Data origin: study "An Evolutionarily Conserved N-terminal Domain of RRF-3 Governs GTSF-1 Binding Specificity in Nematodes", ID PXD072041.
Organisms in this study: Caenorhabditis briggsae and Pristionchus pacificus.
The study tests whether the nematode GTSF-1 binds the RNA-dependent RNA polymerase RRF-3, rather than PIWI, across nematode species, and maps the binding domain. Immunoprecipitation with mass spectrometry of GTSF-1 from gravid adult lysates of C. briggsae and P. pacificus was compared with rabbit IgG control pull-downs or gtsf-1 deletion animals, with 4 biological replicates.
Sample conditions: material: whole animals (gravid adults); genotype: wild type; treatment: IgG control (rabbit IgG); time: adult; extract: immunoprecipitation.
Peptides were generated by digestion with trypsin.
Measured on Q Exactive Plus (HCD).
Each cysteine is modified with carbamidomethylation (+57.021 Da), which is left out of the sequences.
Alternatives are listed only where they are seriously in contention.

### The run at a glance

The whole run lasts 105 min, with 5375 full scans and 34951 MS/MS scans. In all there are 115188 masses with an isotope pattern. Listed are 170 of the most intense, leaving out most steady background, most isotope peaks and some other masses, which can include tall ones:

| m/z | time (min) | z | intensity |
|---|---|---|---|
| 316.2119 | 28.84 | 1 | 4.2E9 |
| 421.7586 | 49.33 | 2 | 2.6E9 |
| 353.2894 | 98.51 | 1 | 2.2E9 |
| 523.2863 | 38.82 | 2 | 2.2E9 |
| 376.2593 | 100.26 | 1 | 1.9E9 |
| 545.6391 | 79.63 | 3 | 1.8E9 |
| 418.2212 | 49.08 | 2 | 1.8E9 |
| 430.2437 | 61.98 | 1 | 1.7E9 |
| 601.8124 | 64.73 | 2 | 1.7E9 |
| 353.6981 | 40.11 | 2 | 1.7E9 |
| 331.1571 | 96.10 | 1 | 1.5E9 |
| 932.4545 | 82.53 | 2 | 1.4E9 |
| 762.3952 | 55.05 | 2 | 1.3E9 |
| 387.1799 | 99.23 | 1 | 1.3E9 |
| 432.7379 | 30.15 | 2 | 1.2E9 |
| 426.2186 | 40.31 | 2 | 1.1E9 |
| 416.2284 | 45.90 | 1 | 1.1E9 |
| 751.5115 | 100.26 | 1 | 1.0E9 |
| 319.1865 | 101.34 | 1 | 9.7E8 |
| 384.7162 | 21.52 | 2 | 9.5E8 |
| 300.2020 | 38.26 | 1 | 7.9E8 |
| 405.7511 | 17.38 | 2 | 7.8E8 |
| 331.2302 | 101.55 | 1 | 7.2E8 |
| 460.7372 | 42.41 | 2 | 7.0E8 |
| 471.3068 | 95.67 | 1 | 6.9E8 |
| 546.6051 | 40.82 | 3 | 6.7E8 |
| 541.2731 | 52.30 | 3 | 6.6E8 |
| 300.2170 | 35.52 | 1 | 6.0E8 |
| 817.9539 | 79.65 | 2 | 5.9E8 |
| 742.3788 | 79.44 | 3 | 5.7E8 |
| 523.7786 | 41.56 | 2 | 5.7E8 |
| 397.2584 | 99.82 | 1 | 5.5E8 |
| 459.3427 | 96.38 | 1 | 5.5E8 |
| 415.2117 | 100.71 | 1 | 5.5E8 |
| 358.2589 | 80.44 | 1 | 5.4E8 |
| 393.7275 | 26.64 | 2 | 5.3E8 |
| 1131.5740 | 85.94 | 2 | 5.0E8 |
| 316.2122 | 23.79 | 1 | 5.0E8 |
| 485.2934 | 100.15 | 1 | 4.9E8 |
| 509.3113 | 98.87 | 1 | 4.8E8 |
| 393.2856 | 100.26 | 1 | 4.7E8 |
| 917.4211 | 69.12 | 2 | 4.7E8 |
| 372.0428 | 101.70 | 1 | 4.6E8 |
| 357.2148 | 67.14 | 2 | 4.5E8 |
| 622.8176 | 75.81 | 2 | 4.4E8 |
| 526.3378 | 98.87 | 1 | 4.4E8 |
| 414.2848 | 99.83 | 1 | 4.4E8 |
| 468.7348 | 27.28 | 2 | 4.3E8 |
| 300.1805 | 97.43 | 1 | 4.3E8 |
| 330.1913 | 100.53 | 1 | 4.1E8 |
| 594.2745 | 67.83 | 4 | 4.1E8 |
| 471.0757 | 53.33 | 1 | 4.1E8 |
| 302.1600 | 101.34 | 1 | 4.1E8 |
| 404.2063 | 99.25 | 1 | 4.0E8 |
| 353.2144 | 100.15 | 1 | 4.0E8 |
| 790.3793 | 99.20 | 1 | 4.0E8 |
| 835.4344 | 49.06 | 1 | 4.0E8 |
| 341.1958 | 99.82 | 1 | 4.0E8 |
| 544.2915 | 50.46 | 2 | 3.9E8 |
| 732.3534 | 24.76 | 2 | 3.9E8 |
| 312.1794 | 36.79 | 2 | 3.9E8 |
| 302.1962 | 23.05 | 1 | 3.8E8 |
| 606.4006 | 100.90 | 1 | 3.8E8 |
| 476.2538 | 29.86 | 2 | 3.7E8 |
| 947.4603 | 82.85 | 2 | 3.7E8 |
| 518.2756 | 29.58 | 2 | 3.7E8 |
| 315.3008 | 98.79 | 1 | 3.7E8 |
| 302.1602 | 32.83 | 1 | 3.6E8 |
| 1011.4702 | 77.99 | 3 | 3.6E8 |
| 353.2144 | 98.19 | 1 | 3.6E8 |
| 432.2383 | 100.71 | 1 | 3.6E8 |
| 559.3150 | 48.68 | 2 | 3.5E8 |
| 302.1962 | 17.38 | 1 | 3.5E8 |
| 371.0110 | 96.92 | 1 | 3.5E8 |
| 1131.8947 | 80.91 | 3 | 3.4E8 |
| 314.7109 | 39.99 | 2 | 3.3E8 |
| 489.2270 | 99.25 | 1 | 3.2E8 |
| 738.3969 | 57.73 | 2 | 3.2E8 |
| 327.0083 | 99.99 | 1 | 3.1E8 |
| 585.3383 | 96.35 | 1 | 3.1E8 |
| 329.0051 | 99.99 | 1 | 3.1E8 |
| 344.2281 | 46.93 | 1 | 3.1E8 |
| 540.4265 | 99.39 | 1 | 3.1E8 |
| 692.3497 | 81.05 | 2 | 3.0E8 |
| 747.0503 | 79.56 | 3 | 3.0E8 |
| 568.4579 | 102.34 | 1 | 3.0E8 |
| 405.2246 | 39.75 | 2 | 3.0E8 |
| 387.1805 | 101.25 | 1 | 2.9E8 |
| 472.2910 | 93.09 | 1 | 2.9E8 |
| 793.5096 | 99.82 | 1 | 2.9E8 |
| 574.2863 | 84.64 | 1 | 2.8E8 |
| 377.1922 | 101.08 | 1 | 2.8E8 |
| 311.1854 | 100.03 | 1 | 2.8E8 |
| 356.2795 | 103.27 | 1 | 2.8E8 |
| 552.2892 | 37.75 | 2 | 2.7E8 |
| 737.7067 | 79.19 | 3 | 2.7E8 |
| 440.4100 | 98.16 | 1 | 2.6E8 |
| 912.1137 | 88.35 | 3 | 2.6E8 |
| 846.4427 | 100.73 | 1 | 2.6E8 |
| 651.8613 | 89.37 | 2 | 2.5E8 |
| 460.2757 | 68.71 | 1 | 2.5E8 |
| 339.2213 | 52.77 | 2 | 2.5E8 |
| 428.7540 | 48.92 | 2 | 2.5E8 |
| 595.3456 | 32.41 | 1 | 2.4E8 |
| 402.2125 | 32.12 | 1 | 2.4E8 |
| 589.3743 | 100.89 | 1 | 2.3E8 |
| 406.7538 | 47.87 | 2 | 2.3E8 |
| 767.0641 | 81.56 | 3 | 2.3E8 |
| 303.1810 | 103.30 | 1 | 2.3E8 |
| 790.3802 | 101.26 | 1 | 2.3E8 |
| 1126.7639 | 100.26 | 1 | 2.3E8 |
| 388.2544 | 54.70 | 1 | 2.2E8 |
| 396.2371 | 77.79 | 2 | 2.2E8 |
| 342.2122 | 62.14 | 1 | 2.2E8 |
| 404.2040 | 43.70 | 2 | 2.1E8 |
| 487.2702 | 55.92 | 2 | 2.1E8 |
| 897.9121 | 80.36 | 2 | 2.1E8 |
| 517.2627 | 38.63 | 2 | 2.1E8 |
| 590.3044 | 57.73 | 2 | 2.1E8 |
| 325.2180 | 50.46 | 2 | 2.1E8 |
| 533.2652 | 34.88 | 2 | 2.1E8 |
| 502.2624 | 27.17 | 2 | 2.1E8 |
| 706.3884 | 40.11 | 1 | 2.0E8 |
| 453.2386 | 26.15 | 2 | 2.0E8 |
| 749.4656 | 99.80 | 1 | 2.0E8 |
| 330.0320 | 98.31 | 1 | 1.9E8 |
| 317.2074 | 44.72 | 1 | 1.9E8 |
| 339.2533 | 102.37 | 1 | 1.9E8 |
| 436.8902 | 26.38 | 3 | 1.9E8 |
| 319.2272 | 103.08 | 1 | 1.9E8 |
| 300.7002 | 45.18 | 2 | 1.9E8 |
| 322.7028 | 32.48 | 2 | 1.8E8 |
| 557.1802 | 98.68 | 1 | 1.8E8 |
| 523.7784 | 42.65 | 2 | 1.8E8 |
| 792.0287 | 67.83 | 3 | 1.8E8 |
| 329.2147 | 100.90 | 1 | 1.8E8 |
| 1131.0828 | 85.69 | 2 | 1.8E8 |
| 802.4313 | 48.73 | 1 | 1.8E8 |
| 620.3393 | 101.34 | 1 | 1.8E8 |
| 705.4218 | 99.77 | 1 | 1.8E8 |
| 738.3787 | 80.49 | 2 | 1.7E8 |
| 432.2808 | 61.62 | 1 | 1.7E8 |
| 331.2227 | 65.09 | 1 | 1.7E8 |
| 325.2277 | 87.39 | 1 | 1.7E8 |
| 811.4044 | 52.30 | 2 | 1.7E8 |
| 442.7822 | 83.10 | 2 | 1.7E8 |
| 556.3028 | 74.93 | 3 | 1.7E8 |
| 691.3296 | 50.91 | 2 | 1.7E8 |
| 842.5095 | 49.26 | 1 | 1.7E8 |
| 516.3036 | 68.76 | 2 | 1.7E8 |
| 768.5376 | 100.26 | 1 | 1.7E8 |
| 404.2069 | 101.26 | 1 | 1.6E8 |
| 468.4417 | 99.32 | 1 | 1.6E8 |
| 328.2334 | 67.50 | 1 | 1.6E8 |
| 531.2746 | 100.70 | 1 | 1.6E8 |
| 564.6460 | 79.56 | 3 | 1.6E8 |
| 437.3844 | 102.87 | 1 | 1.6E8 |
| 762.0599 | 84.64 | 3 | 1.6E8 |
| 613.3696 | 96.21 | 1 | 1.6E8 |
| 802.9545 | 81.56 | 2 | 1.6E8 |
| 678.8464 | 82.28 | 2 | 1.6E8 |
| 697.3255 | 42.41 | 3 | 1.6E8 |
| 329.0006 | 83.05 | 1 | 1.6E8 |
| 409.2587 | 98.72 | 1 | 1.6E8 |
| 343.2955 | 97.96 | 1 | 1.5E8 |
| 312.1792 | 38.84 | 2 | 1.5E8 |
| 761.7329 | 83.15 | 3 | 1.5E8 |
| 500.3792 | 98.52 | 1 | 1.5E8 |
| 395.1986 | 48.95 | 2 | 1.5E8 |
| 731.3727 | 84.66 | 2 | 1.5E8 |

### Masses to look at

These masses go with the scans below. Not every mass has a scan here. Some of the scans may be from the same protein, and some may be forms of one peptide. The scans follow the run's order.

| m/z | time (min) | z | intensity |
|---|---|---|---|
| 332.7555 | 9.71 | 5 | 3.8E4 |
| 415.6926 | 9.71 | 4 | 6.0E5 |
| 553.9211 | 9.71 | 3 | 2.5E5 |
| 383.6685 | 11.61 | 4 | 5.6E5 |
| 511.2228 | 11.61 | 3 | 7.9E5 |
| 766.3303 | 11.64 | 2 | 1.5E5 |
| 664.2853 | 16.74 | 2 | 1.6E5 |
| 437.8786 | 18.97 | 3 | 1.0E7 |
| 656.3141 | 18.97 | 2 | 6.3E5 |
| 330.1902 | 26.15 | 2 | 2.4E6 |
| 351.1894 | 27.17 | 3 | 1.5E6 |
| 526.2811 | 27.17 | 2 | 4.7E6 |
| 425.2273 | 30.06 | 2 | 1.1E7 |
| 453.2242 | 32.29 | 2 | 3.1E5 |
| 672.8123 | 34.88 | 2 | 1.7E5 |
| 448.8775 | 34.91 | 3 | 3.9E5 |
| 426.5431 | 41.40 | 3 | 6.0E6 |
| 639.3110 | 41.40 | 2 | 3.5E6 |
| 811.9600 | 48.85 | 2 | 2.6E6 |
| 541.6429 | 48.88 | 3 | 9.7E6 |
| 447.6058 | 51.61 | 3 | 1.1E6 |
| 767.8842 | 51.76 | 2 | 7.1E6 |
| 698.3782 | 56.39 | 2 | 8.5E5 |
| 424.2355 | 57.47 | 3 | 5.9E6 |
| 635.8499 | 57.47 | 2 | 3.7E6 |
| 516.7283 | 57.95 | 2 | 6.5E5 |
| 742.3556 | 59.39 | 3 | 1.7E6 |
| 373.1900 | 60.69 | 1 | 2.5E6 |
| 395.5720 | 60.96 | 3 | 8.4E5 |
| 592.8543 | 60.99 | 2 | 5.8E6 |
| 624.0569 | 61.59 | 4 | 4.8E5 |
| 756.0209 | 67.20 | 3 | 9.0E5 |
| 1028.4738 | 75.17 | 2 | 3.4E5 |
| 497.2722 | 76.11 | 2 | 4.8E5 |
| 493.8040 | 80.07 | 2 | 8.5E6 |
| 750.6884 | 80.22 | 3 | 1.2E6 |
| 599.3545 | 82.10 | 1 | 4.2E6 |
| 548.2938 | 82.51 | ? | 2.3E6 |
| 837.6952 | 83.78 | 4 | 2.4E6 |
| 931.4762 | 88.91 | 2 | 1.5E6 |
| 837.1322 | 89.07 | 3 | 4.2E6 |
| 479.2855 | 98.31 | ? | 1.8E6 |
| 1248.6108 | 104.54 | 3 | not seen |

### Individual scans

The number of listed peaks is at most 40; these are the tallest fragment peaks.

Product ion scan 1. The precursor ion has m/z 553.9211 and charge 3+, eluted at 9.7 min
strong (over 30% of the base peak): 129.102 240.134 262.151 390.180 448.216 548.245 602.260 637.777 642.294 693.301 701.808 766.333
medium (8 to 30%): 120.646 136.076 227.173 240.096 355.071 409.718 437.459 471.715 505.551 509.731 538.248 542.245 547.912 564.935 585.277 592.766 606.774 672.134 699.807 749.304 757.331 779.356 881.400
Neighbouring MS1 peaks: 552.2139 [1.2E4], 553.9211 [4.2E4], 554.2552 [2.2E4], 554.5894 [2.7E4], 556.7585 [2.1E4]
ID: KEQASSSYHGHGESR (prob. 99%)
Fragment ions:
262.151,y(2)
448.216,y(4)
585.277,y(5)
642.294,y(6)
779.356,y(7)
390.180,y(7) 2+
471.715,y(8) 2+
602.260,y(11) 2+
637.777,y(12) 2+
701.808,y(13) 2+
766.333,y(14) 2+
881.400,b(8)
509.731,b(9) 2+
538.248,b(10) 2+
606.774,b(11) 2+
699.807,b(13) 2+
693.301,y(13)-NH3 2+
757.331,y(14)-H2O 2+
240.134,b(2)-H2O
547.912,prec-H2O 3+
548.245,prec-NH3 3+
136.076,immonium Y

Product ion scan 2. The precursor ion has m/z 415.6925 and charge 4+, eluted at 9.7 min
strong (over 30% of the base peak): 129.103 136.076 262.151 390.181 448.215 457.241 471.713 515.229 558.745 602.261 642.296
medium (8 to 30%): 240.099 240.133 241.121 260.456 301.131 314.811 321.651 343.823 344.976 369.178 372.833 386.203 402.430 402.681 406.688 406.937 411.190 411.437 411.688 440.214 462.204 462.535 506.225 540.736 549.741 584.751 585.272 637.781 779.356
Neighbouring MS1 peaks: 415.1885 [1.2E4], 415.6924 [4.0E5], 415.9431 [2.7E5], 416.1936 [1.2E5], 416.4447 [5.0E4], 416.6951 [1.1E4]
Same neutral mass as scan 1, in a different charge state and at about the same time. Shared peaks include that scan's y(4), y(5), y(6), y(7), y(7) 2+, y(8) 2+, y(11) 2+ and y(12) 2+.
ID: KEQASSSYHGHGESR (prob. 99%)
Fragment ions:
262.151,y(2)
448.215,y(4)
585.272,y(5)
642.296,y(6)
321.651,y(6) 2+
779.356,y(7)
390.181,y(7) 2+
260.456,y(7) 3+
471.713,y(8) 2+
314.811,y(8) 3+
515.229,y(9) 2+
343.823,y(9) 3+
558.745,y(10) 2+
372.833,y(10) 3+
602.261,y(11) 2+
637.781,y(12) 2+
386.203,b(3)
457.241,b(4)
506.225,y(9)-H2O 2+
549.741,y(10)-H2O 2+
240.133,b(2)-H2O
241.121,b(2)-NH3
369.178,b(3)-NH3
440.214,b(4)-NH3
411.190,prec-H2O 4+
411.437,prec-NH3 4+
301.131,YH internal
136.076,immonium Y
411.688,prec-NH3 4+ iso1

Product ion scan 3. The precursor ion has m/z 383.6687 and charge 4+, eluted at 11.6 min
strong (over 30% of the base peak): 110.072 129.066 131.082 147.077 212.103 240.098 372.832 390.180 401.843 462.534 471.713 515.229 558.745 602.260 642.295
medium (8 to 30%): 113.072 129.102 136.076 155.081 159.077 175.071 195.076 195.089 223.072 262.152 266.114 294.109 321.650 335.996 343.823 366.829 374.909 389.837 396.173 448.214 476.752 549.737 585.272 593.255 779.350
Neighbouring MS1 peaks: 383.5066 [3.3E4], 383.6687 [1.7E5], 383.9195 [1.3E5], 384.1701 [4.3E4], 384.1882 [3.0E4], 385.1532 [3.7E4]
Relative to scan 2, this peptide measures about 128.10 Da lighter. Recurring here: that scan's y(7), y(7) 2+, y(8) 2+, y(9) 2+, y(9) 3+, y(10) 2+, y(10) 3+ and y(11) 2+.
ID: EQASSSYHGHGESR (prob. 99%)
Fragment ions:
262.152,y(2)
448.214,y(4)
585.272,y(5)
642.295,y(6)
321.650,y(6) 2+
779.350,y(7)
390.180,y(7) 2+
471.713,y(8) 2+
515.229,y(9) 2+
343.823,y(9) 3+
558.745,y(10) 2+
372.832,y(10) 3+
602.260,y(11) 2+
401.843,y(11) 3+
549.737,y(10)-H2O 2+
593.255,y(11)-H2O 2+
240.098,b(2)-H2O
131.082,AS-CO internal
147.077,SS-CO internal
159.077,AS internal
175.071,SS internal
195.089,HG internal
110.072,immonium H
136.076,immonium Y

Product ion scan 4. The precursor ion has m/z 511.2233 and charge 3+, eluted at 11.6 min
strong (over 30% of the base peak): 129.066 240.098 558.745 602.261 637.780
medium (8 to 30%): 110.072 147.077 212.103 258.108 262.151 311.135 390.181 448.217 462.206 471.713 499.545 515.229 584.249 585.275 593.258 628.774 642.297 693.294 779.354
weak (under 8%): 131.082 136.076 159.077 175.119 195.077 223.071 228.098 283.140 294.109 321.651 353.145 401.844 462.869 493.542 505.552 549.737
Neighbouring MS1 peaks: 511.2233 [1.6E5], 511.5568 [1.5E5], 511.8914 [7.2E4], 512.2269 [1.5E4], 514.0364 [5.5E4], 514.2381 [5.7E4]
Same neutral mass as scan 3, at another charge and at about the same time. The peaks in common include scan 3's y(6) 2+, y(7), y(7) 2+, y(8) 2+, y(9) 2+, y(10) 2+, y(11) 2+ and y(11) 3+.
ID: EQASSSYHGHGESR (prob. 99%)
Fragment ions:
175.119,y(1)
262.151,y(2)
448.217,y(4)
585.275,y(5)
642.297,y(6)
321.651,y(6) 2+
779.354,y(7)
390.181,y(7) 2+
471.713,y(8) 2+
515.229,y(9) 2+
558.745,y(10) 2+
602.261,y(11) 2+
401.844,y(11) 3+
637.780,y(12) 2+
258.108,b(2)
549.737,y(10)-H2O 2+
593.258,y(11)-H2O 2+
628.774,y(12)-H2O 2+
693.294,y(13)-NH3 2+
240.098,b(2)-H2O
311.135,b(3)-H2O
505.552,prec-NH3 3+
131.082,AS-CO internal
159.077,AS internal
110.072,immonium H
136.076,immonium Y

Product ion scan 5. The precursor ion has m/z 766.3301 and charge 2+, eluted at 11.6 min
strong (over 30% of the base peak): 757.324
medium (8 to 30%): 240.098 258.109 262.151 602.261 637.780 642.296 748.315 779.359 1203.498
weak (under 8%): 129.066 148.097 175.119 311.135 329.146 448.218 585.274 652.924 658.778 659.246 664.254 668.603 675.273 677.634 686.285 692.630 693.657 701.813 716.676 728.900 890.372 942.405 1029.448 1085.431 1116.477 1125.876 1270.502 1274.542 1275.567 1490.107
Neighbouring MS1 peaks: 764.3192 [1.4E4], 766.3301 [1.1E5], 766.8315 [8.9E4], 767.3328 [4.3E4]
The same neutral mass as scan 3, in a different charge state and at about the same time. The peaks in common include scan 3's y(2), y(4), y(5), y(6), y(7) and y(11) 2+.
ID: EQASSSYHGHGESR (prob. 99%)
Fragment ions:
175.119,y(1)
262.151,y(2)
448.218,y(4)
585.274,y(5)
642.296,y(6)
779.359,y(7)
942.405,y(8)
1029.448,y(9)
1116.477,y(10)
1203.498,y(11)
602.261,y(11) 2+
1274.542,y(12)
637.780,y(12) 2+
701.813,y(13) 2+
258.109,b(2)
329.146,b(3)
890.372,b(8)
1270.502,b(12)
240.098,b(2)-H2O
311.135,b(3)-H2O
757.324,prec-H2O 2+

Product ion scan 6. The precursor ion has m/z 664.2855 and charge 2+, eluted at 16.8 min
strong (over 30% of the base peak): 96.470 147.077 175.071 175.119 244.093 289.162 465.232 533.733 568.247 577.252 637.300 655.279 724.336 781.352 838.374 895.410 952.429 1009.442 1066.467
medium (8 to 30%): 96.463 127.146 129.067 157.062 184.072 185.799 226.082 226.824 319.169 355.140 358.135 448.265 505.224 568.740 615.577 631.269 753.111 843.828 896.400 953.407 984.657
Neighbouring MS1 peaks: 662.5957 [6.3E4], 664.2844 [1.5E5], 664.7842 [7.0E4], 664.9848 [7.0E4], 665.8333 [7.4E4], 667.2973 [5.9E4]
ID: SSSGGGGGGSSNFNR (prob. 99%)
Fragment ions:
175.119,y(1)
289.162,y(2)
637.300,y(5)
724.336,y(6)
781.352,y(7)
838.374,y(8)
895.410,y(9)
952.429,y(10)
1009.442,y(11)
505.224,y(11) 2+
1066.467,y(12)
533.733,y(12) 2+
577.252,y(13) 2+
175.071,b(2)
568.247,y(13)-H2O 2+
568.740,y(13)-NH3 2+
157.062,b(2)-H2O
244.093,b(3)-H2O
358.135,b(5)-H2O
147.077,a(2)
655.279,prec-H2O 2+

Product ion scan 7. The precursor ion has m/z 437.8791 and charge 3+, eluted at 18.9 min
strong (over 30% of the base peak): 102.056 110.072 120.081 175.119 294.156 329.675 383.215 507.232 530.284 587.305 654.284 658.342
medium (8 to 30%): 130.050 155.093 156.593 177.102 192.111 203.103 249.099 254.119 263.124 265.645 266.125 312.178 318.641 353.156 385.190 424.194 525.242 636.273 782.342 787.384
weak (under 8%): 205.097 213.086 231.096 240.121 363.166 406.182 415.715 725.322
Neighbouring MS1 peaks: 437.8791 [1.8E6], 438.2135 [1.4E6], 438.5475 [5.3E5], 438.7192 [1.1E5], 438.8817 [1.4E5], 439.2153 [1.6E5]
ID: HQSATEAGFAHR (prob. 99%)
Fragment ions:
175.119,y(1)
312.178,y(2)
156.593,y(2) 2+
383.215,y(3)
192.111,y(3) 2+
530.284,y(4)
265.645,y(4) 2+
587.305,y(5)
294.156,y(5) 2+
658.342,y(6)
329.675,y(6) 2+
787.384,y(7)
266.125,b(2)
353.156,b(3)
424.194,b(4)
525.242,b(5)
263.124,b(5) 2+
654.284,b(6)
725.322,b(7)
363.166,b(7) 2+
782.342,b(8)
385.190,y(7)-H2O 2+
249.099,b(2)-NH3
406.182,b(4)-H2O
507.232,b(5)-H2O
254.119,b(5)-H2O 2+
636.273,b(6)-H2O
318.641,b(6)-H2O 2+
177.102,GF-CO internal
203.103,TE-CO internal
205.097,GF internal
213.086,TE-H2O internal
231.096,TE internal
102.056,immonium E
110.072,immonium H
120.081,immonium F

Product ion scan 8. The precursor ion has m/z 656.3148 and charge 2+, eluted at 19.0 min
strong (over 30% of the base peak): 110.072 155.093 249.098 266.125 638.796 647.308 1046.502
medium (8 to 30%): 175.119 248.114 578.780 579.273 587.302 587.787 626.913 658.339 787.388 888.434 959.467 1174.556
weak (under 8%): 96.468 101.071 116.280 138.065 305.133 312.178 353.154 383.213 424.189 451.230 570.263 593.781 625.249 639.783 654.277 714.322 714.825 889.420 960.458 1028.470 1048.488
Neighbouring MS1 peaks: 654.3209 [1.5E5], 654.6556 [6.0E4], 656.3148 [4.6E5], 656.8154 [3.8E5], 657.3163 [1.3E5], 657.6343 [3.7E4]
Same neutral mass as scan 7, at another charge and at about the same time. Shared peaks include that scan's b(4), b(6), y(1), y(2), y(3), y(5), y(6) and y(7).
ID: HQSATEAGFAHR (prob. 99%)
Fragment ions:
175.119,y(1)
312.178,y(2)
383.213,y(3)
587.302,y(5)
658.339,y(6)
787.388,y(7)
888.434,y(8)
959.467,y(9)
1046.502,y(10)
1174.556,y(11)
587.787,y(11) 2+
266.125,b(2)
353.154,b(3)
424.189,b(4)
654.277,b(6)
578.780,y(11)-H2O 2+
579.273,y(11)-NH3 2+
248.114,b(2)-H2O
249.098,b(2)-NH3
647.308,prec-H2O 2+
101.071,immonium Q
110.072,immonium H

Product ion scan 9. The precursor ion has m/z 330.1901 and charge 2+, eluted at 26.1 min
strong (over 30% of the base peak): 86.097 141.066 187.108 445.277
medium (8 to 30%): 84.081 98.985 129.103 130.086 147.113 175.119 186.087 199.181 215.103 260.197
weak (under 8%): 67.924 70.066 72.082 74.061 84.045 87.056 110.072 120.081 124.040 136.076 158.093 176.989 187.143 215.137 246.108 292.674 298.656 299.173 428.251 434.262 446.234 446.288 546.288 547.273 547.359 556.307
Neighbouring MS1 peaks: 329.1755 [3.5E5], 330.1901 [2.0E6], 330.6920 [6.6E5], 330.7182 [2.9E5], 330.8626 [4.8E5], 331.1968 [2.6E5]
ID: not identified

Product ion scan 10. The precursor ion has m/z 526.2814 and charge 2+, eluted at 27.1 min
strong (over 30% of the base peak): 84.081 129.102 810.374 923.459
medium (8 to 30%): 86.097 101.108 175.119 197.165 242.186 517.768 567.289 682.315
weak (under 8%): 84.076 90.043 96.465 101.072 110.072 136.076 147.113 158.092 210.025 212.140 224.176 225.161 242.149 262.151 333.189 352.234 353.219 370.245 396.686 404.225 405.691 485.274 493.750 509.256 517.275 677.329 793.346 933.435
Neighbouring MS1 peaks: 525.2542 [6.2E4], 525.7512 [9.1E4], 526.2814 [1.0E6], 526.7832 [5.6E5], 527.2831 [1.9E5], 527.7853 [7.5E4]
ID: KLQDYAASR (prob. 99%)
Fragment ions:
175.119,y(1)
262.151,y(2)
333.189,y(3)
404.225,y(4)
567.289,y(5)
682.315,y(6)
810.374,y(7)
405.691,y(7) 2+
923.459,y(8)
242.186,b(2)
370.245,b(3)
485.274,b(4)
158.092,y(1)-NH3
793.346,y(7)-NH3
396.686,y(7)-H2O 2+
224.176,b(2)-H2O
225.161,b(2)-NH3
352.234,b(3)-H2O
353.219,b(3)-NH3
101.108,a(1)
517.275,prec-H2O 2+
517.768,prec-NH3 2+
242.149,LQ internal
84.081,immonium K-NH3
86.097,immonium L/I
101.072,immonium Q
136.076,immonium Y

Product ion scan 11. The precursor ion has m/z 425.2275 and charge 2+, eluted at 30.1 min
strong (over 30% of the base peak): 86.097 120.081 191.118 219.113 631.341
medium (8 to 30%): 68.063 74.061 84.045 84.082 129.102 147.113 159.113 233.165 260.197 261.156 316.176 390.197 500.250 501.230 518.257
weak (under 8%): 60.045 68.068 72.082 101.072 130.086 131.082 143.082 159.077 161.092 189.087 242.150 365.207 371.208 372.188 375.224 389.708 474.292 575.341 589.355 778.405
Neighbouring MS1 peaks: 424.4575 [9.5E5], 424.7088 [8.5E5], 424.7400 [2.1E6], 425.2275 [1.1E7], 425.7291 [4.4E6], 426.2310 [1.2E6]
ID: AFIQENK (prob. 99%)
Fragment ions:
147.113,y(1)
261.156,y(2)
390.197,y(3)
518.257,y(4)
631.341,y(5)
316.176,y(5) 2+
778.405,y(6)
389.708,y(6) 2+
219.113,b(2)
129.102,y(1)-H2O
130.086,y(1)-NH3
372.188,y(3)-H2O
500.250,y(4)-H2O
501.230,y(4)-NH3
191.118,a(2)
242.150,IQ internal
84.045,immonium E-H2O
84.082,immonium K-NH3
86.097,immonium L/I
101.072,immonium Q
120.081,immonium F

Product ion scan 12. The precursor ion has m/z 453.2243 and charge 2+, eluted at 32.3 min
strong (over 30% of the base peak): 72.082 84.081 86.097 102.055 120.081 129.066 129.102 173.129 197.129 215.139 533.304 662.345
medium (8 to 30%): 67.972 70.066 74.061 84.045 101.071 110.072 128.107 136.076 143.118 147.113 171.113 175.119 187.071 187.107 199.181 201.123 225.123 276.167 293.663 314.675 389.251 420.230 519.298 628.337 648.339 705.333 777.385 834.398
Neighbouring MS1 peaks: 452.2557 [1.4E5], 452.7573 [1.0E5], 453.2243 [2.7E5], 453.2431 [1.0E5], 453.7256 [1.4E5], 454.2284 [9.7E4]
ID: AGEEVCIK (prob. 99%)
Fragment ions:
147.113,y(1)
420.230,y(3)
519.298,y(4)
648.339,y(5)
777.385,y(6)
834.398,y(7)
129.066,b(2)
129.102,y(1)-H2O
101.071,a(2)
72.082,immonium V
84.045,immonium E-H2O
84.081,immonium K-NH3
86.097,immonium L/I
102.055,immonium E

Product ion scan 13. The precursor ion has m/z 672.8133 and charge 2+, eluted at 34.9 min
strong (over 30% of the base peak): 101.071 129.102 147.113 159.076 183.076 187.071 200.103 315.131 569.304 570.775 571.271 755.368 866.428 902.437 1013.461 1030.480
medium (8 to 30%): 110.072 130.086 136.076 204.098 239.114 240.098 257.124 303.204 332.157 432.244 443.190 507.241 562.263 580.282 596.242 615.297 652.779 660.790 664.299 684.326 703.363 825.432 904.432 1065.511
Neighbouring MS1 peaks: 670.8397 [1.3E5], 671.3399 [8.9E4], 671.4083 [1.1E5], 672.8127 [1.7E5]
ID: DAQQFADHEGVK (prob. 99%)
Fragment ions:
147.113,y(1)
303.204,y(3)
432.244,y(4)
569.304,y(5)
684.326,y(6)
755.368,y(7)
902.437,y(8)
1030.480,y(9)
615.297,y(11) 2+
187.071,b(2)
315.131,b(3)
443.190,b(4)
129.102,y(1)-H2O
130.086,y(1)-NH3
1013.461,y(9)-NH3
507.241,y(9)-NH3 2+
570.775,y(10)-H2O 2+
571.271,y(10)-NH3 2+
159.076,a(2)
664.299,prec-NH3 2+
200.103,AQ internal
257.124,QQ internal
101.071,immonium Q
110.072,immonium H

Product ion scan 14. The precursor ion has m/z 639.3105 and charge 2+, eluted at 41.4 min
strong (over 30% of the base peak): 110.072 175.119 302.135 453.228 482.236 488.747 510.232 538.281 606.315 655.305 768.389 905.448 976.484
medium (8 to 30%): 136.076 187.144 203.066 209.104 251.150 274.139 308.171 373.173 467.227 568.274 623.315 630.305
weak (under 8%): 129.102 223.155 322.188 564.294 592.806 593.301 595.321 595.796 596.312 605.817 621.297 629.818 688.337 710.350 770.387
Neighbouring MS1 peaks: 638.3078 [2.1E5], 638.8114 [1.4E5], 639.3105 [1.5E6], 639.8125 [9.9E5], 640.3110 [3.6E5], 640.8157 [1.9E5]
ID: SDVAHLSTYER (prob. 99%)
Fragment ions:
175.119,y(1)
467.227,y(3)
568.274,y(4)
655.305,y(5)
768.389,y(6)
905.448,y(7)
453.228,y(7) 2+
976.484,y(8)
488.747,y(8) 2+
538.281,y(9) 2+
595.796,y(10) 2+
203.066,b(2)
302.135,b(3)
373.173,b(4)
510.232,b(5)
623.315,b(6)
710.350,b(7)
274.139,a(3)
482.236,a(5)
595.321,a(6)
630.305,prec-H2O 2+
209.104,AH internal
223.155,HL-CO internal
251.150,HL internal
308.171,VAH internal
322.188,AHL internal
110.072,immonium H
136.076,immonium Y

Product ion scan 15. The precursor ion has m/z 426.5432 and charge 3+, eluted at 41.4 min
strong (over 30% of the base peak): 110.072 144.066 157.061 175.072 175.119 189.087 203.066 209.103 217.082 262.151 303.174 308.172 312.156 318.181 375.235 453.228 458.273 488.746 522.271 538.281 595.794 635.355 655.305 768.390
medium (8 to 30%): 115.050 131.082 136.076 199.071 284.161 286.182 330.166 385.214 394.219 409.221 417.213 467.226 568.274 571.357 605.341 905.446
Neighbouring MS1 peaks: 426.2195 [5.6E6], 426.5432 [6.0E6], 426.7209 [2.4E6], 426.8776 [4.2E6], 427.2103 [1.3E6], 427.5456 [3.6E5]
Same neutral mass as scan 14, at another charge and at about the same time. Shared peaks include scan 14's y(4), y(5), y(6), y(7), y(7) 2+, y(8) 2+, y(9) 2+ and y(10) 2+.
ID: SDVAHLSTYER (prob. 99%)
Fragment ions:
175.119,y(1)
467.226,y(3)
568.274,y(4)
655.305,y(5)
768.390,y(6)
905.446,y(7)
453.228,y(7) 2+
488.746,y(8) 2+
538.281,y(9) 2+
595.794,y(10) 2+
203.066,b(2)
175.072,a(2)
189.087,ST internal
209.103,AH internal
308.172,VAH internal
409.221,AHLS internal
110.072,immonium H
136.076,immonium Y

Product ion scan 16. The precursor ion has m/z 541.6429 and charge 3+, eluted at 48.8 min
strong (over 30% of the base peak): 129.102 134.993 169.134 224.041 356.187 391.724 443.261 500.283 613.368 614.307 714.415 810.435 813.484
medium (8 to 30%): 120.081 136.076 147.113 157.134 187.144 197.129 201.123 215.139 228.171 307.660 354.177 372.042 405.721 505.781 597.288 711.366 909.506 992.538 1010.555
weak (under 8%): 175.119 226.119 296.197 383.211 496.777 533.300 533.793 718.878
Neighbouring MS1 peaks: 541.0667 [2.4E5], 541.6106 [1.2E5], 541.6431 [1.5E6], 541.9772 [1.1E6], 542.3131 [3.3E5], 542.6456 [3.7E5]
ID: VKEEQPVVTLGPQAK (prob. 99%)
Fragment ions:
147.113,y(1)
443.261,y(4)
500.283,y(5)
613.368,y(6)
714.415,y(7)
813.484,y(8)
228.171,b(2)
307.660,b(5) 2+
711.366,b(6)
356.187,b(6) 2+
810.435,b(7)
405.721,b(7) 2+
909.506,b(8)
1010.555,b(9)
505.781,b(9) 2+
129.102,y(1)-H2O
201.123,y(2)-NH3
597.288,b(5)-NH3
992.538,b(9)-H2O
496.777,b(9)-H2O 2+
169.134,PV-CO internal
187.144,TL-CO internal
197.129,PV internal
215.139,TL internal
226.119,QP internal
296.197,PVV internal
354.177,GPQA internal

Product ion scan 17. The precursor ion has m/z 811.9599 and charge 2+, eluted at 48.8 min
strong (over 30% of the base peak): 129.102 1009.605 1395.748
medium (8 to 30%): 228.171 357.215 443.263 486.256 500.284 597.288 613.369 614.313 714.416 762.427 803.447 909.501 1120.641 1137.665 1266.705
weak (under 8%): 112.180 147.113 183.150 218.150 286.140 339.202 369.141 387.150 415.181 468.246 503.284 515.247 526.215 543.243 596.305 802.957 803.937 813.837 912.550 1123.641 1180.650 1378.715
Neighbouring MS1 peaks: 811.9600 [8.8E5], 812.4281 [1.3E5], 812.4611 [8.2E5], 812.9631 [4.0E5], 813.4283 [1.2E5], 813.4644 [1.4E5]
Same neutral mass as scan 16, at another charge and at about the same time. The peaks in common include scan 16's b(2), b(8), y(1), y(4), y(5), y(6) and y(7).
ID: VKEEQPVVTLGPQAK (prob. 99%)
Fragment ions:
147.113,y(1)
218.150,y(2)
443.263,y(4)
500.284,y(5)
613.369,y(6)
714.416,y(7)
912.550,y(9)
1009.605,y(10)
1137.665,y(11)
1266.705,y(12)
1395.748,y(13)
762.427,y(14) 2+
228.171,b(2)
357.215,b(3)
486.256,b(4)
614.313,b(5)
909.501,b(8)
1123.641,b(10)
1180.650,b(11)
129.102,y(1)-H2O
1120.641,y(11)-NH3
1378.715,y(13)-NH3
339.202,b(3)-H2O
468.246,b(4)-H2O
596.305,b(5)-H2O
597.288,b(5)-NH3
802.957,prec-H2O 2+
803.447,prec-NH3 2+
369.141,EEQ-H2O internal
387.150,EEQ internal
515.247,KEEQ internal

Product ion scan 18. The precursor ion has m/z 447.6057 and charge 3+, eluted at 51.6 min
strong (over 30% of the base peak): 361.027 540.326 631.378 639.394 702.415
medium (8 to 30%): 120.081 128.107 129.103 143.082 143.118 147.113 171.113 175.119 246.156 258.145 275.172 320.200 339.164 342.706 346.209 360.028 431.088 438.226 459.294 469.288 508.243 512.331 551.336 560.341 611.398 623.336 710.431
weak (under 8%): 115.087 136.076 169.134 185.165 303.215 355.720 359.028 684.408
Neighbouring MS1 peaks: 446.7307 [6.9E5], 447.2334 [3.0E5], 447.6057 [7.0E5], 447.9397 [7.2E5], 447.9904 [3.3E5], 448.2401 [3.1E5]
ID: RLAAGAVAATIAQK (prob. 99%)
Fragment ions:
147.113,y(1)
275.172,y(2)
346.209,y(3)
459.294,y(4)
560.341,y(5)
631.378,y(6)
702.415,y(7)
469.288,b(5)
540.326,b(6)
639.394,b(7)
320.200,b(7) 2+
710.431,b(8)
355.720,b(8) 2+
129.103,y(1)-H2O
258.145,y(2)-NH3
684.408,y(7)-H2O
342.706,y(7)-H2O 2+
512.331,a(6)
611.398,a(7)
115.087,AA-CO internal
143.082,AA internal
143.118,AV-CO internal
171.113,AV internal

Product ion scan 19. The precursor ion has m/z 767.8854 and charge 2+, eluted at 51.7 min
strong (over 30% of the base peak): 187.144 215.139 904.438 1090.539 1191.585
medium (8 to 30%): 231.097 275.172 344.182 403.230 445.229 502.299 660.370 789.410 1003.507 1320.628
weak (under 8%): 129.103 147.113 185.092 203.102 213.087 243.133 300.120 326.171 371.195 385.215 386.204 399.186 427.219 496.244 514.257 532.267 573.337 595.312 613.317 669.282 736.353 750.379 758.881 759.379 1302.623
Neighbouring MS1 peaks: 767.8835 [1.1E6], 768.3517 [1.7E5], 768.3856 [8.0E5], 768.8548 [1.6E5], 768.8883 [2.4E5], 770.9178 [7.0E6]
ID: TLETSVDESAVQGAK (prob. 99%)
Fragment ions:
147.113,y(1)
275.172,y(3)
403.230,y(4)
502.299,y(5)
573.337,y(6)
660.370,y(7)
789.410,y(8)
904.438,y(9)
1003.507,y(10)
1090.539,y(11)
1191.585,y(12)
1320.628,y(13)
215.139,b(2)
344.182,b(3)
445.229,b(4)
532.267,b(5)
129.103,y(1)-H2O
386.204,y(4)-NH3
1302.623,y(13)-H2O
326.171,b(3)-H2O
427.219,b(4)-H2O
514.257,b(5)-H2O
613.317,b(6)-H2O
187.144,a(2)
758.881,prec-H2O 2+
203.102,ET-CO internal
213.087,ET-H2O internal
231.097,ET internal
243.133,LE internal
759.379,prec-H2O 2+ iso1

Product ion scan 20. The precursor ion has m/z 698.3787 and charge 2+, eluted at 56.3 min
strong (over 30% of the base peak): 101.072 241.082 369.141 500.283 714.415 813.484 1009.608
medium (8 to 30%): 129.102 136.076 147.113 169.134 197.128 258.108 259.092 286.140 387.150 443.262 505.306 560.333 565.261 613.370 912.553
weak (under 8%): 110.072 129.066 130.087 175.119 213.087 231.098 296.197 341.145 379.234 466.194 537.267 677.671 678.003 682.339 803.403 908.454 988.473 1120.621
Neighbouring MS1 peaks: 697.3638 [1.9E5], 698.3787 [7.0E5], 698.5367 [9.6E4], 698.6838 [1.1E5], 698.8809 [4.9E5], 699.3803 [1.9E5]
Against scan 17, the neutral mass is about 227.16 Da lighter. Shared peaks include that scan's y(1), y(4), y(5), y(6), y(7), y(9) and y(10). Shifted by that mass: scan 17's b(4) to 259.092 (b(2) here), b(5) to 387.150 (b(3) here), b(8) to 682.339 (b(6) here).
ID: EEQPVVTLGPQAK (prob. 99%)
Fragment ions:
147.113,y(1)
443.262,y(4)
500.283,y(5)
613.370,y(6)
714.415,y(7)
813.484,y(8)
912.553,y(9)
1009.608,y(10)
505.306,y(10) 2+
259.092,b(2)
387.150,b(3)
682.339,b(6)
129.102,y(1)-H2O
130.087,y(1)-NH3
560.333,y(11)-H2O 2+
241.082,b(2)-H2O
369.141,b(3)-H2O
466.194,b(4)-H2O
565.261,b(5)-H2O
231.098,a(2)
169.134,PV-CO internal
197.128,PV internal
258.108,EQ internal
296.197,PVV internal
101.072,immonium Q

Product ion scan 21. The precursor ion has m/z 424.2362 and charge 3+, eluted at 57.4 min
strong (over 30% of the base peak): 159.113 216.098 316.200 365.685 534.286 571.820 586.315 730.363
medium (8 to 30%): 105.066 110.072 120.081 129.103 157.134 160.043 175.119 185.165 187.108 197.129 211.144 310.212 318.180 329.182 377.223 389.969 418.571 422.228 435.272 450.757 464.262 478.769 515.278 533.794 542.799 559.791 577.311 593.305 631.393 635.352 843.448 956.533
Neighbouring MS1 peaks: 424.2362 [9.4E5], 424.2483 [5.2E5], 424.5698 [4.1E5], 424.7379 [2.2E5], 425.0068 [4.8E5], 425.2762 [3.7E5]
ID: VSQLLHEAAFR (prob. 99%)
Fragment ions:
175.119,y(1)
464.262,y(4)
593.305,y(5)
730.363,y(6)
365.685,y(6) 2+
843.448,y(7)
422.228,y(7) 2+
956.533,y(8)
478.769,y(8) 2+
542.799,y(9) 2+
586.315,y(10) 2+
187.108,b(2)
533.794,y(9)-H2O 2+
534.286,y(9)-NH3 2+
577.311,y(10)-H2O 2+
159.113,a(2)
216.098,SQ internal
329.182,SQL internal
110.072,immonium H
120.081,immonium F

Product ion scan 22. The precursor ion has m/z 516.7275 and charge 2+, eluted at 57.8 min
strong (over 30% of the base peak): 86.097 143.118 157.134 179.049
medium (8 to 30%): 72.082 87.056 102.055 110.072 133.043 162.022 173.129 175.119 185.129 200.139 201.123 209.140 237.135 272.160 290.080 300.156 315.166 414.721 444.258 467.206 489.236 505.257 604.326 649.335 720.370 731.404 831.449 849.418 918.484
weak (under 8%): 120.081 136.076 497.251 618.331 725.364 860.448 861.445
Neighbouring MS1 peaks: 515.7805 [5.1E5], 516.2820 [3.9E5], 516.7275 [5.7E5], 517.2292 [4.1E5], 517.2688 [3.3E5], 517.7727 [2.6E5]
ID: HVPYLDEC (prob. 98%)
Fragment ions:
179.049,y(1)
237.135,b(2)
497.251,b(4)
725.364,b(6)
290.080,y(2)-H2O
209.140,a(2)
489.236,PYLD internal
72.082,immonium V
86.097,immonium L/I
102.055,immonium E
110.072,immonium H
133.043,immonium C(cam)
136.076,immonium Y

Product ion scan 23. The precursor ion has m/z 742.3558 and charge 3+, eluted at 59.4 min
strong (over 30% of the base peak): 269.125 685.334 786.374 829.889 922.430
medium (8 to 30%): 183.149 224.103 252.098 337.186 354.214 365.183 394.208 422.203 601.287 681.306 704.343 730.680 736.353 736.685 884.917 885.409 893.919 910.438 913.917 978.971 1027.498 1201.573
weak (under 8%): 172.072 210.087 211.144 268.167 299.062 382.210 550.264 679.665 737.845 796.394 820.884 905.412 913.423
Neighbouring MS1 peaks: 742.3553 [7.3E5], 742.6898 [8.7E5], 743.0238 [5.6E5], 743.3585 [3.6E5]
ID: NGPLGQSPLCGPHNTGSVNYR (prob. 99%)
Fragment ions:
796.394,y(7)
910.438,y(8)
1201.573,y(11)
601.287,y(11) 2+
681.306,y(12) 2+
737.845,y(13) 2+
786.374,y(14) 2+
829.889,y(15) 2+
893.919,y(16) 2+
922.430,y(17) 2+
978.971,y(18) 2+
1027.498,y(19) 2+
685.334,y(19) 3+
704.343,y(20) 3+
172.072,b(2)
269.125,b(3)
382.210,b(4)
820.884,y(15)-H2O 2+
884.917,y(16)-H2O 2+
885.409,y(16)-NH3 2+
913.423,y(17)-H2O 2+
913.917,y(17)-NH3 2+
252.098,b(3)-NH3
365.183,b(4)-NH3
422.203,b(5)-NH3
550.264,b(6)-NH3
354.214,a(4)
736.353,prec-H2O 3+
736.685,prec-NH3 3+
183.149,PL-CO internal
211.144,PL internal
268.167,GPL internal

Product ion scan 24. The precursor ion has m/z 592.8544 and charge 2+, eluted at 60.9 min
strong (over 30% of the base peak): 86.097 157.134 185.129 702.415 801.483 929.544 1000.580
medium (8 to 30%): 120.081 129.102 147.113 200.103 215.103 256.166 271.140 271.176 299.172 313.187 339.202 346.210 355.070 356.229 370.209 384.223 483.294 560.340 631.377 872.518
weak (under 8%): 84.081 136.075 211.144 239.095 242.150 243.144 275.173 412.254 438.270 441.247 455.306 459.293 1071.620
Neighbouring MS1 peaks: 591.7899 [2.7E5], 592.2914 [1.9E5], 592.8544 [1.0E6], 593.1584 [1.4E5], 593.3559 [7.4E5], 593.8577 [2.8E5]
Relative to scan 18, this peptide measures about 156.10 Da lighter. Shared peaks include scan 18's y(1), y(2), y(3), y(4), y(5), y(6) and y(7). Moved by the same mass: that scan's b(5) to 313.187 (b(4) here), b(6) to 384.223 (b(5) here), b(7) to 483.294 (b(6) here).
ID: LAAGAVAATIAQK (prob. 99%)
Fragment ions:
147.113,y(1)
275.173,y(2)
346.210,y(3)
459.293,y(4)
560.340,y(5)
631.377,y(6)
702.415,y(7)
801.483,y(8)
872.518,y(9)
929.544,y(10)
1000.580,y(11)
1071.620,y(12)
185.129,b(2)
256.166,b(3)
313.187,b(4)
384.223,b(5)
483.294,b(6)
129.102,y(1)-H2O
157.134,a(2)
356.229,a(5)
200.103,AQ internal
242.150,AVA internal
271.140,AAGA internal
299.172,AGAV internal
84.081,immonium K-NH3
86.097,immonium L/I

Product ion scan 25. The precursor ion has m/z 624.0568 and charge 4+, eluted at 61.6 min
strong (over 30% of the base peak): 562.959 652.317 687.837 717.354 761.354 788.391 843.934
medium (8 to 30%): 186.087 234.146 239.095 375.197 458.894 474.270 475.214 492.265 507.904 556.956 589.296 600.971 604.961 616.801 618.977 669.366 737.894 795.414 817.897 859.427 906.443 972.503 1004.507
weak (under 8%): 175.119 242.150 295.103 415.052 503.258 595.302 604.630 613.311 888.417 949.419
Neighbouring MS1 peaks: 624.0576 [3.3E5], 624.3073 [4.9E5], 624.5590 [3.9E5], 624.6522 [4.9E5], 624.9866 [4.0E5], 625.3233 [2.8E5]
ID: VKADRDEASPYAAM[Oxidation]LAAQDVAER (prob. 99%)
Fragment ions:
175.119,y(1)
375.197,y(3)
474.270,y(4)
589.296,y(5)
717.354,y(6)
788.391,y(7)
859.427,y(8)
972.503,y(9)
616.801,b(11) 2+
652.317,b(12) 2+
687.837,b(13) 2+
458.894,b(13) 3+
761.354,b(14) 2+
507.904,b(14) 3+
817.897,b(15) 2+

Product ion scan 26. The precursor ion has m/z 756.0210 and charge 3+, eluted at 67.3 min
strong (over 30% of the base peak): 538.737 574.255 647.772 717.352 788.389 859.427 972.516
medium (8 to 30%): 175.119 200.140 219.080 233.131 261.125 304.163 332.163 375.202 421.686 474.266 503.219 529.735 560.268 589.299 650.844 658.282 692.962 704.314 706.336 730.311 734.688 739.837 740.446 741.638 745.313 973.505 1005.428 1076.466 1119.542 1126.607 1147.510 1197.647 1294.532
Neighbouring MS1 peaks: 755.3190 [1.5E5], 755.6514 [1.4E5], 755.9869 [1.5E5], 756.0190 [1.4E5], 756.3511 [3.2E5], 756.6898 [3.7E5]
Compared with scan 25, the neutral mass is about 227.16 Da lighter. Shared peaks include scan 25's y(1), y(3), y(4), y(5), y(6), y(7), y(8) and y(9). Shifted by that mass, divided by the ion's charge: that scan's b(11) 2+ to 503.219 (b(9) 2+ here), b(12) 2+ to 538.737 (b(10) 2+ here), b(13) 2+ to 574.255 (b(11) 2+ here), b(14) 2+ to 647.772 (b(12) 2+ here), b(15) 2+ to 704.314 (b(13) 2+ here).
ID: ADRDEASPYAAM[Oxidation]LAAQDVAER (prob. 99%)
Fragment ions:
175.119,y(1)
304.163,y(2)
375.202,y(3)
474.266,y(4)
589.299,y(5)
717.352,y(6)
788.389,y(7)
859.427,y(8)
972.516,y(9)
1119.542,y(10)
560.268,y(10) 2+
658.282,b(6)
745.313,b(7)
421.686,b(8) 2+
1005.428,b(9)
503.219,b(9) 2+
1076.466,b(10)
538.737,b(10) 2+
1147.510,b(11)
574.255,b(11) 2+
1294.532,b(12)
647.772,b(12) 2+
704.314,b(13) 2+
739.837,b(14) 2+
529.735,b(10)-H2O 2+
734.688,prec-CH4SO 3+
219.080,AM[Oxidation] internal
233.131,PY-CO internal
261.125,PY internal
332.163,PYA internal

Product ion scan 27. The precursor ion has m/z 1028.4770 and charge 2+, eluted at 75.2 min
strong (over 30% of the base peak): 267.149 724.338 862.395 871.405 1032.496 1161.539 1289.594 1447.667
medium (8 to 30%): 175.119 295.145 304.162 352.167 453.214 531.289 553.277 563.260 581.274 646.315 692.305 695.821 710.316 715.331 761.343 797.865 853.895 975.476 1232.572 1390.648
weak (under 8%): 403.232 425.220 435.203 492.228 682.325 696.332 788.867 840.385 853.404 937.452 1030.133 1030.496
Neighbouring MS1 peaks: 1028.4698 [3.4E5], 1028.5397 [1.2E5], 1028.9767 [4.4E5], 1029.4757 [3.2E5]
ID: unassigned

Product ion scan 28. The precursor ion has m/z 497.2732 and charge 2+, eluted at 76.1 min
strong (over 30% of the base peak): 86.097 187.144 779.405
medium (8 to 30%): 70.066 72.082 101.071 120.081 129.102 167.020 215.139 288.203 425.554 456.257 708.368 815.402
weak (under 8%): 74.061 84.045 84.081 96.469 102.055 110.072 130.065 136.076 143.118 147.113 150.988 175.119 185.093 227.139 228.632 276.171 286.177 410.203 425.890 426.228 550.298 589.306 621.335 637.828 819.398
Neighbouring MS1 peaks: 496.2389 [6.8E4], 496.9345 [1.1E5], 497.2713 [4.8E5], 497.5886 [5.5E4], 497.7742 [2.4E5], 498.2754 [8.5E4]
ID: TLASAFDLR (prob. 99%)
Fragment ions:
175.119,y(1)
288.203,y(2)
550.298,y(4)
621.335,y(5)
708.368,y(6)
779.405,y(7)
215.139,b(2)
286.177,b(3)
74.061,a(1)
187.144,a(2)
86.097,immonium L/I
120.081,immonium F

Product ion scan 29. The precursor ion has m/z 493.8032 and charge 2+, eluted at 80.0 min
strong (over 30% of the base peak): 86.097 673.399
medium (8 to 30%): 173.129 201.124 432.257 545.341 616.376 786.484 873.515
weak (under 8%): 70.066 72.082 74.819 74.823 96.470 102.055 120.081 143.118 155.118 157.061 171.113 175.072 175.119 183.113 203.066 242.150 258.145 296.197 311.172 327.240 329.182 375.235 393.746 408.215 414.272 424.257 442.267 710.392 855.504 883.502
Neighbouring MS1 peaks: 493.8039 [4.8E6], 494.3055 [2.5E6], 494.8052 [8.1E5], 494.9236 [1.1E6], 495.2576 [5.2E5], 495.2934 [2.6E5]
ID: LSLGALGSIR (prob. 99%)
Fragment ions:
175.119,y(1)
375.235,y(3)
432.257,y(4)
545.341,y(5)
616.376,y(6)
673.399,y(7)
786.484,y(8)
393.746,y(8) 2+
873.515,y(9)
201.124,b(2)
442.267,b(5)
855.504,y(9)-H2O
183.113,b(2)-H2O
296.197,b(3)-H2O
424.257,b(5)-H2O
173.129,a(2)
414.272,a(5)
143.118,LG-CO internal
171.113,LG internal
242.150,LGA internal
258.145,SLG internal
329.182,SLGA internal
86.097,immonium L/I

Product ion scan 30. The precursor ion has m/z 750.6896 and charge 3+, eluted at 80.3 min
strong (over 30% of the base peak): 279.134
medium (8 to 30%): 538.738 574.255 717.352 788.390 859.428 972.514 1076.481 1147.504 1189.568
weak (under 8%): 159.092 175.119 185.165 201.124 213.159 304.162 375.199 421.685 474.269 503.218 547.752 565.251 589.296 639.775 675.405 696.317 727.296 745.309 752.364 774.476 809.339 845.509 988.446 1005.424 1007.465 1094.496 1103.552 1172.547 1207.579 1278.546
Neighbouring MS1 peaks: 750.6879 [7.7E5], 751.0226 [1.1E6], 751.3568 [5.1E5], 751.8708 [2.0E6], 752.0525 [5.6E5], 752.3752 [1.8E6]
Compared with scan 26, the neutral mass is about 15.99 Da lighter. The peaks in common include that scan's y(2), y(3), y(4), y(5), y(6), y(7), y(8) and y(9). Moved by the same mass, divided by the ion's charge: that scan's b(12) to 1278.546, b(12) 2+ to 639.775, b(13) 2+ to 696.317, y(10) to 1103.552.
ID: ADRDEASPYAAMLAAQDVAER (prob. 99%)
Fragment ions:
175.119,y(1)
304.162,y(2)
375.199,y(3)
474.269,y(4)
589.296,y(5)
717.352,y(6)
788.390,y(7)
859.428,y(8)
972.514,y(9)
1103.552,y(10)
745.309,b(7)
421.685,b(8) 2+
1005.424,b(9)
503.218,b(9) 2+
538.738,b(10) 2+
1147.504,b(11)
574.255,b(11) 2+
1278.546,b(12)
639.775,b(12) 2+
696.317,b(13) 2+
727.296,b(7)-H2O
565.251,b(11)-H2O 2+

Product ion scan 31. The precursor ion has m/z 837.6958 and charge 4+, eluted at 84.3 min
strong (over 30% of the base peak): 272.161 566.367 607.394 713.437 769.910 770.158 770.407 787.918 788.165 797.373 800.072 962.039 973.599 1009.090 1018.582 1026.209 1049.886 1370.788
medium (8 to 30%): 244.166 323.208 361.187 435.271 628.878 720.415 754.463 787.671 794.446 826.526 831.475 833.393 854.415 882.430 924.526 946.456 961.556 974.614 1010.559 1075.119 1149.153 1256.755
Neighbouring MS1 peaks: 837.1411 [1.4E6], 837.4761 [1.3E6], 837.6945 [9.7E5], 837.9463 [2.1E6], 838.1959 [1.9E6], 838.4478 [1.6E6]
ID: not identified

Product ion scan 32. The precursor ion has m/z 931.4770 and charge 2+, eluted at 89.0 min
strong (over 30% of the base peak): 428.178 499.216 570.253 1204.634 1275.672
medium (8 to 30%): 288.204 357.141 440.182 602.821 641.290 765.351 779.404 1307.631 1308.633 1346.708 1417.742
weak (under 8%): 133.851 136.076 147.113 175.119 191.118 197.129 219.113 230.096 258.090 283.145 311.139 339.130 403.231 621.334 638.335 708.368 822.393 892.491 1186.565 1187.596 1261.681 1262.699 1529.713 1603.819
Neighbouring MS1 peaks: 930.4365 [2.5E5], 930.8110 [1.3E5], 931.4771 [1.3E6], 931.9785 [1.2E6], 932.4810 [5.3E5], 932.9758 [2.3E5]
Against scan 28, this peptide measures about 868.41 Da heavier. Recurring here: that scan's y(1), y(2), y(5), y(6) and y(7).
ID: QSSAAAAAPNTLASAFDLR (prob. 99%)
Fragment ions:
175.119,y(1)
288.204,y(2)
403.231,y(3)
621.334,y(5)
708.368,y(6)
779.404,y(7)
892.491,y(8)
1204.634,y(11)
602.821,y(11) 2+
1275.672,y(12)
638.335,y(12) 2+
1346.708,y(13)
1417.742,y(14)
357.141,b(4)-NH3
428.178,b(5)-NH3
499.216,b(6)-NH3
570.253,b(7)-NH3
641.290,b(8)-NH3
191.118,AF-CO internal
219.113,AF internal

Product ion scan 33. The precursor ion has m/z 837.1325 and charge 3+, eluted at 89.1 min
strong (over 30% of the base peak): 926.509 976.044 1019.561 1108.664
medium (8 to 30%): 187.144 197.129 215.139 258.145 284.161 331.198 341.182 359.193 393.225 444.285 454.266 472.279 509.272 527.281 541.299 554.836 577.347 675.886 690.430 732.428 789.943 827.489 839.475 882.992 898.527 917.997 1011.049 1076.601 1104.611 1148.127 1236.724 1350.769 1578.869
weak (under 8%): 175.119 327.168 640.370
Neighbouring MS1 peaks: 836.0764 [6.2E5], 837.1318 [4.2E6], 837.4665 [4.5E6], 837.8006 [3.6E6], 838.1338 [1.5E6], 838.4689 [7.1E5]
ID: LTSGLSVSSVDLNQPIAHLAIAFR (prob. 99%)
Fragment ions:
175.119,y(1)
393.225,y(3)
577.347,y(5)
690.430,y(6)
827.489,y(7)
898.527,y(8)
1108.664,y(10)
554.836,y(10) 2+
1236.724,y(11)
1350.769,y(12)
675.886,y(12) 2+
732.428,y(13) 2+
1578.869,y(14)
789.943,y(14) 2+
839.475,y(15) 2+
882.992,y(16) 2+
926.509,y(17) 2+
976.044,y(18) 2+
1019.561,y(19) 2+
1104.611,y(21) 2+
1148.127,y(22) 2+
215.139,b(2)
359.193,b(4)
472.279,b(5)
917.997,y(17)-NH3 2+
1011.049,y(19)-NH3 2+
197.129,b(2)-H2O
284.161,b(3)-H2O
341.182,b(4)-H2O
454.266,b(5)-H2O
541.299,b(6)-H2O
640.370,b(7)-H2O
187.144,a(2)
331.198,a(4)
444.285,a(5)
258.145,SGL internal

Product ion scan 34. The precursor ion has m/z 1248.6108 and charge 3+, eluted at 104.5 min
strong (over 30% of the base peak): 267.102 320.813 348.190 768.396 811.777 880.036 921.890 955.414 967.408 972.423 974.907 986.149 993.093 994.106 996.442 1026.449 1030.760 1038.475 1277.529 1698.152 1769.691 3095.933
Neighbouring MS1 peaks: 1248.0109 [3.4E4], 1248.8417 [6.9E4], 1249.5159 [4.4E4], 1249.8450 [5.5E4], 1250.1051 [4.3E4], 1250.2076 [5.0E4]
ID: no confident match

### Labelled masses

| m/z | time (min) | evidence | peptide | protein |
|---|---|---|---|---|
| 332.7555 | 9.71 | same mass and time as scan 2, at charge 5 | KEQASSSYHGHGESR | Peptidase (A0A2A6D0E2) |
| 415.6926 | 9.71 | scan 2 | KEQASSSYHGHGESR | Peptidase (A0A2A6D0E2) |
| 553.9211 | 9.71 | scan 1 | KEQASSSYHGHGESR | Peptidase (A0A2A6D0E2) |
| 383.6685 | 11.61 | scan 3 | EQASSSYHGHGESR | Peptidase (A0A2A6D0E2) |
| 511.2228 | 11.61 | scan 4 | EQASSSYHGHGESR | Peptidase (A0A2A6D0E2) |
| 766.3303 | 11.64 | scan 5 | EQASSSYHGHGESR | Peptidase (A0A2A6D0E2) |
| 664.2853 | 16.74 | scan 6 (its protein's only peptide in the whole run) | SSSGGGGGGSSNFNR | CX domain-containing protein (A0A8R1V373) (rests on one peptide) |
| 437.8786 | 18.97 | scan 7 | HQSATEAGFAHR | Peptidase (A0A2A6D0E2) |
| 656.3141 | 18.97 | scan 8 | HQSATEAGFAHR | Peptidase (A0A2A6D0E2) |
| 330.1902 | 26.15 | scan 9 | not assigned | - |
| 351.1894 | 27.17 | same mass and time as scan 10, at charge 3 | KLQDYAASR | Peptidase (A0A2A6D0E2) |
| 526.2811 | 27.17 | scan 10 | KLQDYAASR | Peptidase (A0A2A6D0E2) |
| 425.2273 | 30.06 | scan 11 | AFIQENK | Peptidase (A0A2A6D0E2) |
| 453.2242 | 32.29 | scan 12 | AGEEVCIK | Eukaryotic translation initiation factor 5B (A0A2A6CEF7) |
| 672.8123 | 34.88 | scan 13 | DAQQFADHEGVK | Eukaryotic translation initiation factor 5B (A0A2A6CEF7) |
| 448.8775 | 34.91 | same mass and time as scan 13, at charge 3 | DAQQFADHEGVK | Eukaryotic translation initiation factor 5B (A0A2A6CEF7) |
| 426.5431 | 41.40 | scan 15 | SDVAHLSTYER | Peptidase (A0A2A6D0E2) |
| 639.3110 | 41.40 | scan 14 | SDVAHLSTYER | Peptidase (A0A2A6D0E2) |
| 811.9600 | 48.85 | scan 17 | VKEEQPVVTLGPQAK | Rps-14 (A0A2A6BJI9) |
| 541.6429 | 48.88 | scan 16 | VKEEQPVVTLGPQAK | Rps-14 (A0A2A6BJI9) |
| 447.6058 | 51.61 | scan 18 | RLAAGAVAATIAQK | Peptidase (A0A2A6D0E2) |
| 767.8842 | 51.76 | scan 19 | TLETSVDESAVQGAK | Peptidase (A0A2A6D0E2) |
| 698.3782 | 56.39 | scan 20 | EEQPVVTLGPQAK | Rps-14 (A0A2A6BJI9) |
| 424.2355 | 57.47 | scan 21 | VSQLLHEAAFR | Peptidase (A0A2A6D0E2) |
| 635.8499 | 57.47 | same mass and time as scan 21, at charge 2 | VSQLLHEAAFR | Peptidase (A0A2A6D0E2) |
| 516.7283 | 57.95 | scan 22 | HVPYLDEC | Peptidase (A0A2A6D0E2) |
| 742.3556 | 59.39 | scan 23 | NGPLGQSPLCGPHNTGSVNYR | Peptidase (A0A2A6D0E2) |
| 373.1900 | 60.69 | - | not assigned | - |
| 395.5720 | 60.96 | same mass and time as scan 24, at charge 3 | LAAGAVAATIAQK | Peptidase (A0A2A6D0E2) |
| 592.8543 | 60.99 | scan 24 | LAAGAVAATIAQK | Peptidase (A0A2A6D0E2) |
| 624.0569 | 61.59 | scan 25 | VKADRDEASPYAAM[Oxidation]LAAQDVAER | Rps-14 (A0A2A6BJI9) |
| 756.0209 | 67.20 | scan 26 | ADRDEASPYAAM[Oxidation]LAAQDVAER | Rps-14 (A0A2A6BJI9) |
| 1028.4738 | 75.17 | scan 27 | not assigned | - |
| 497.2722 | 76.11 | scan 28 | TLASAFDLR | Peptidase (A0A2A6D0E2) |
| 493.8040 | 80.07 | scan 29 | LSLGALGSIR | Peptidase (A0A2A6D0E2) |
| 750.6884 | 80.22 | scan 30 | ADRDEASPYAAMLAAQDVAER | Rps-14 (A0A2A6BJI9) |
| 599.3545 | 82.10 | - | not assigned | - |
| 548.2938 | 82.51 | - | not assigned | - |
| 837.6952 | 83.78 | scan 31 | not assigned | - |
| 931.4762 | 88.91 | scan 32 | QSSAAAAAPNTLASAFDLR | Peptidase (A0A2A6D0E2) |
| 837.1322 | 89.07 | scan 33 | LTSGLSVSSVDLNQPIAHLAIAFR | Peptidase (A0A2A6D0E2) |
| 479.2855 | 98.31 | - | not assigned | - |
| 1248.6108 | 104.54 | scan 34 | not assigned | - |

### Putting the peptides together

- Scans 1, 2, 3, 4, 5, 7, 8, 10, 11, 14, 15, 18, 19, 21, 22, 23, 24, 28, 29, 32 and 33: 16 peptides of Peptidase (WBGene00116896, A0A2A6D0E2, Pristionchus pacificus). These scans cover residues 10-28, 32-55, 60-71, 148-199, 225-231, 234-248, 273-286, 329-343 and 404-421 of its 421 residues.
- Scans 12 and 13: 2 peptides of Eukaryotic translation initiation factor 5B (WBGene00092298, A0A2A6CEF7, Pristionchus pacificus). These scans cover residues 747-758 and 856-863 of its 923 residues.
- Scans 16, 17, 20, 25, 26 and 30: 4 peptides of Rps-14 (WBGene00103896, A0A2A6BJI9, Pristionchus pacificus). These scans cover residues 9-23 and 63-85 of its 354 residues.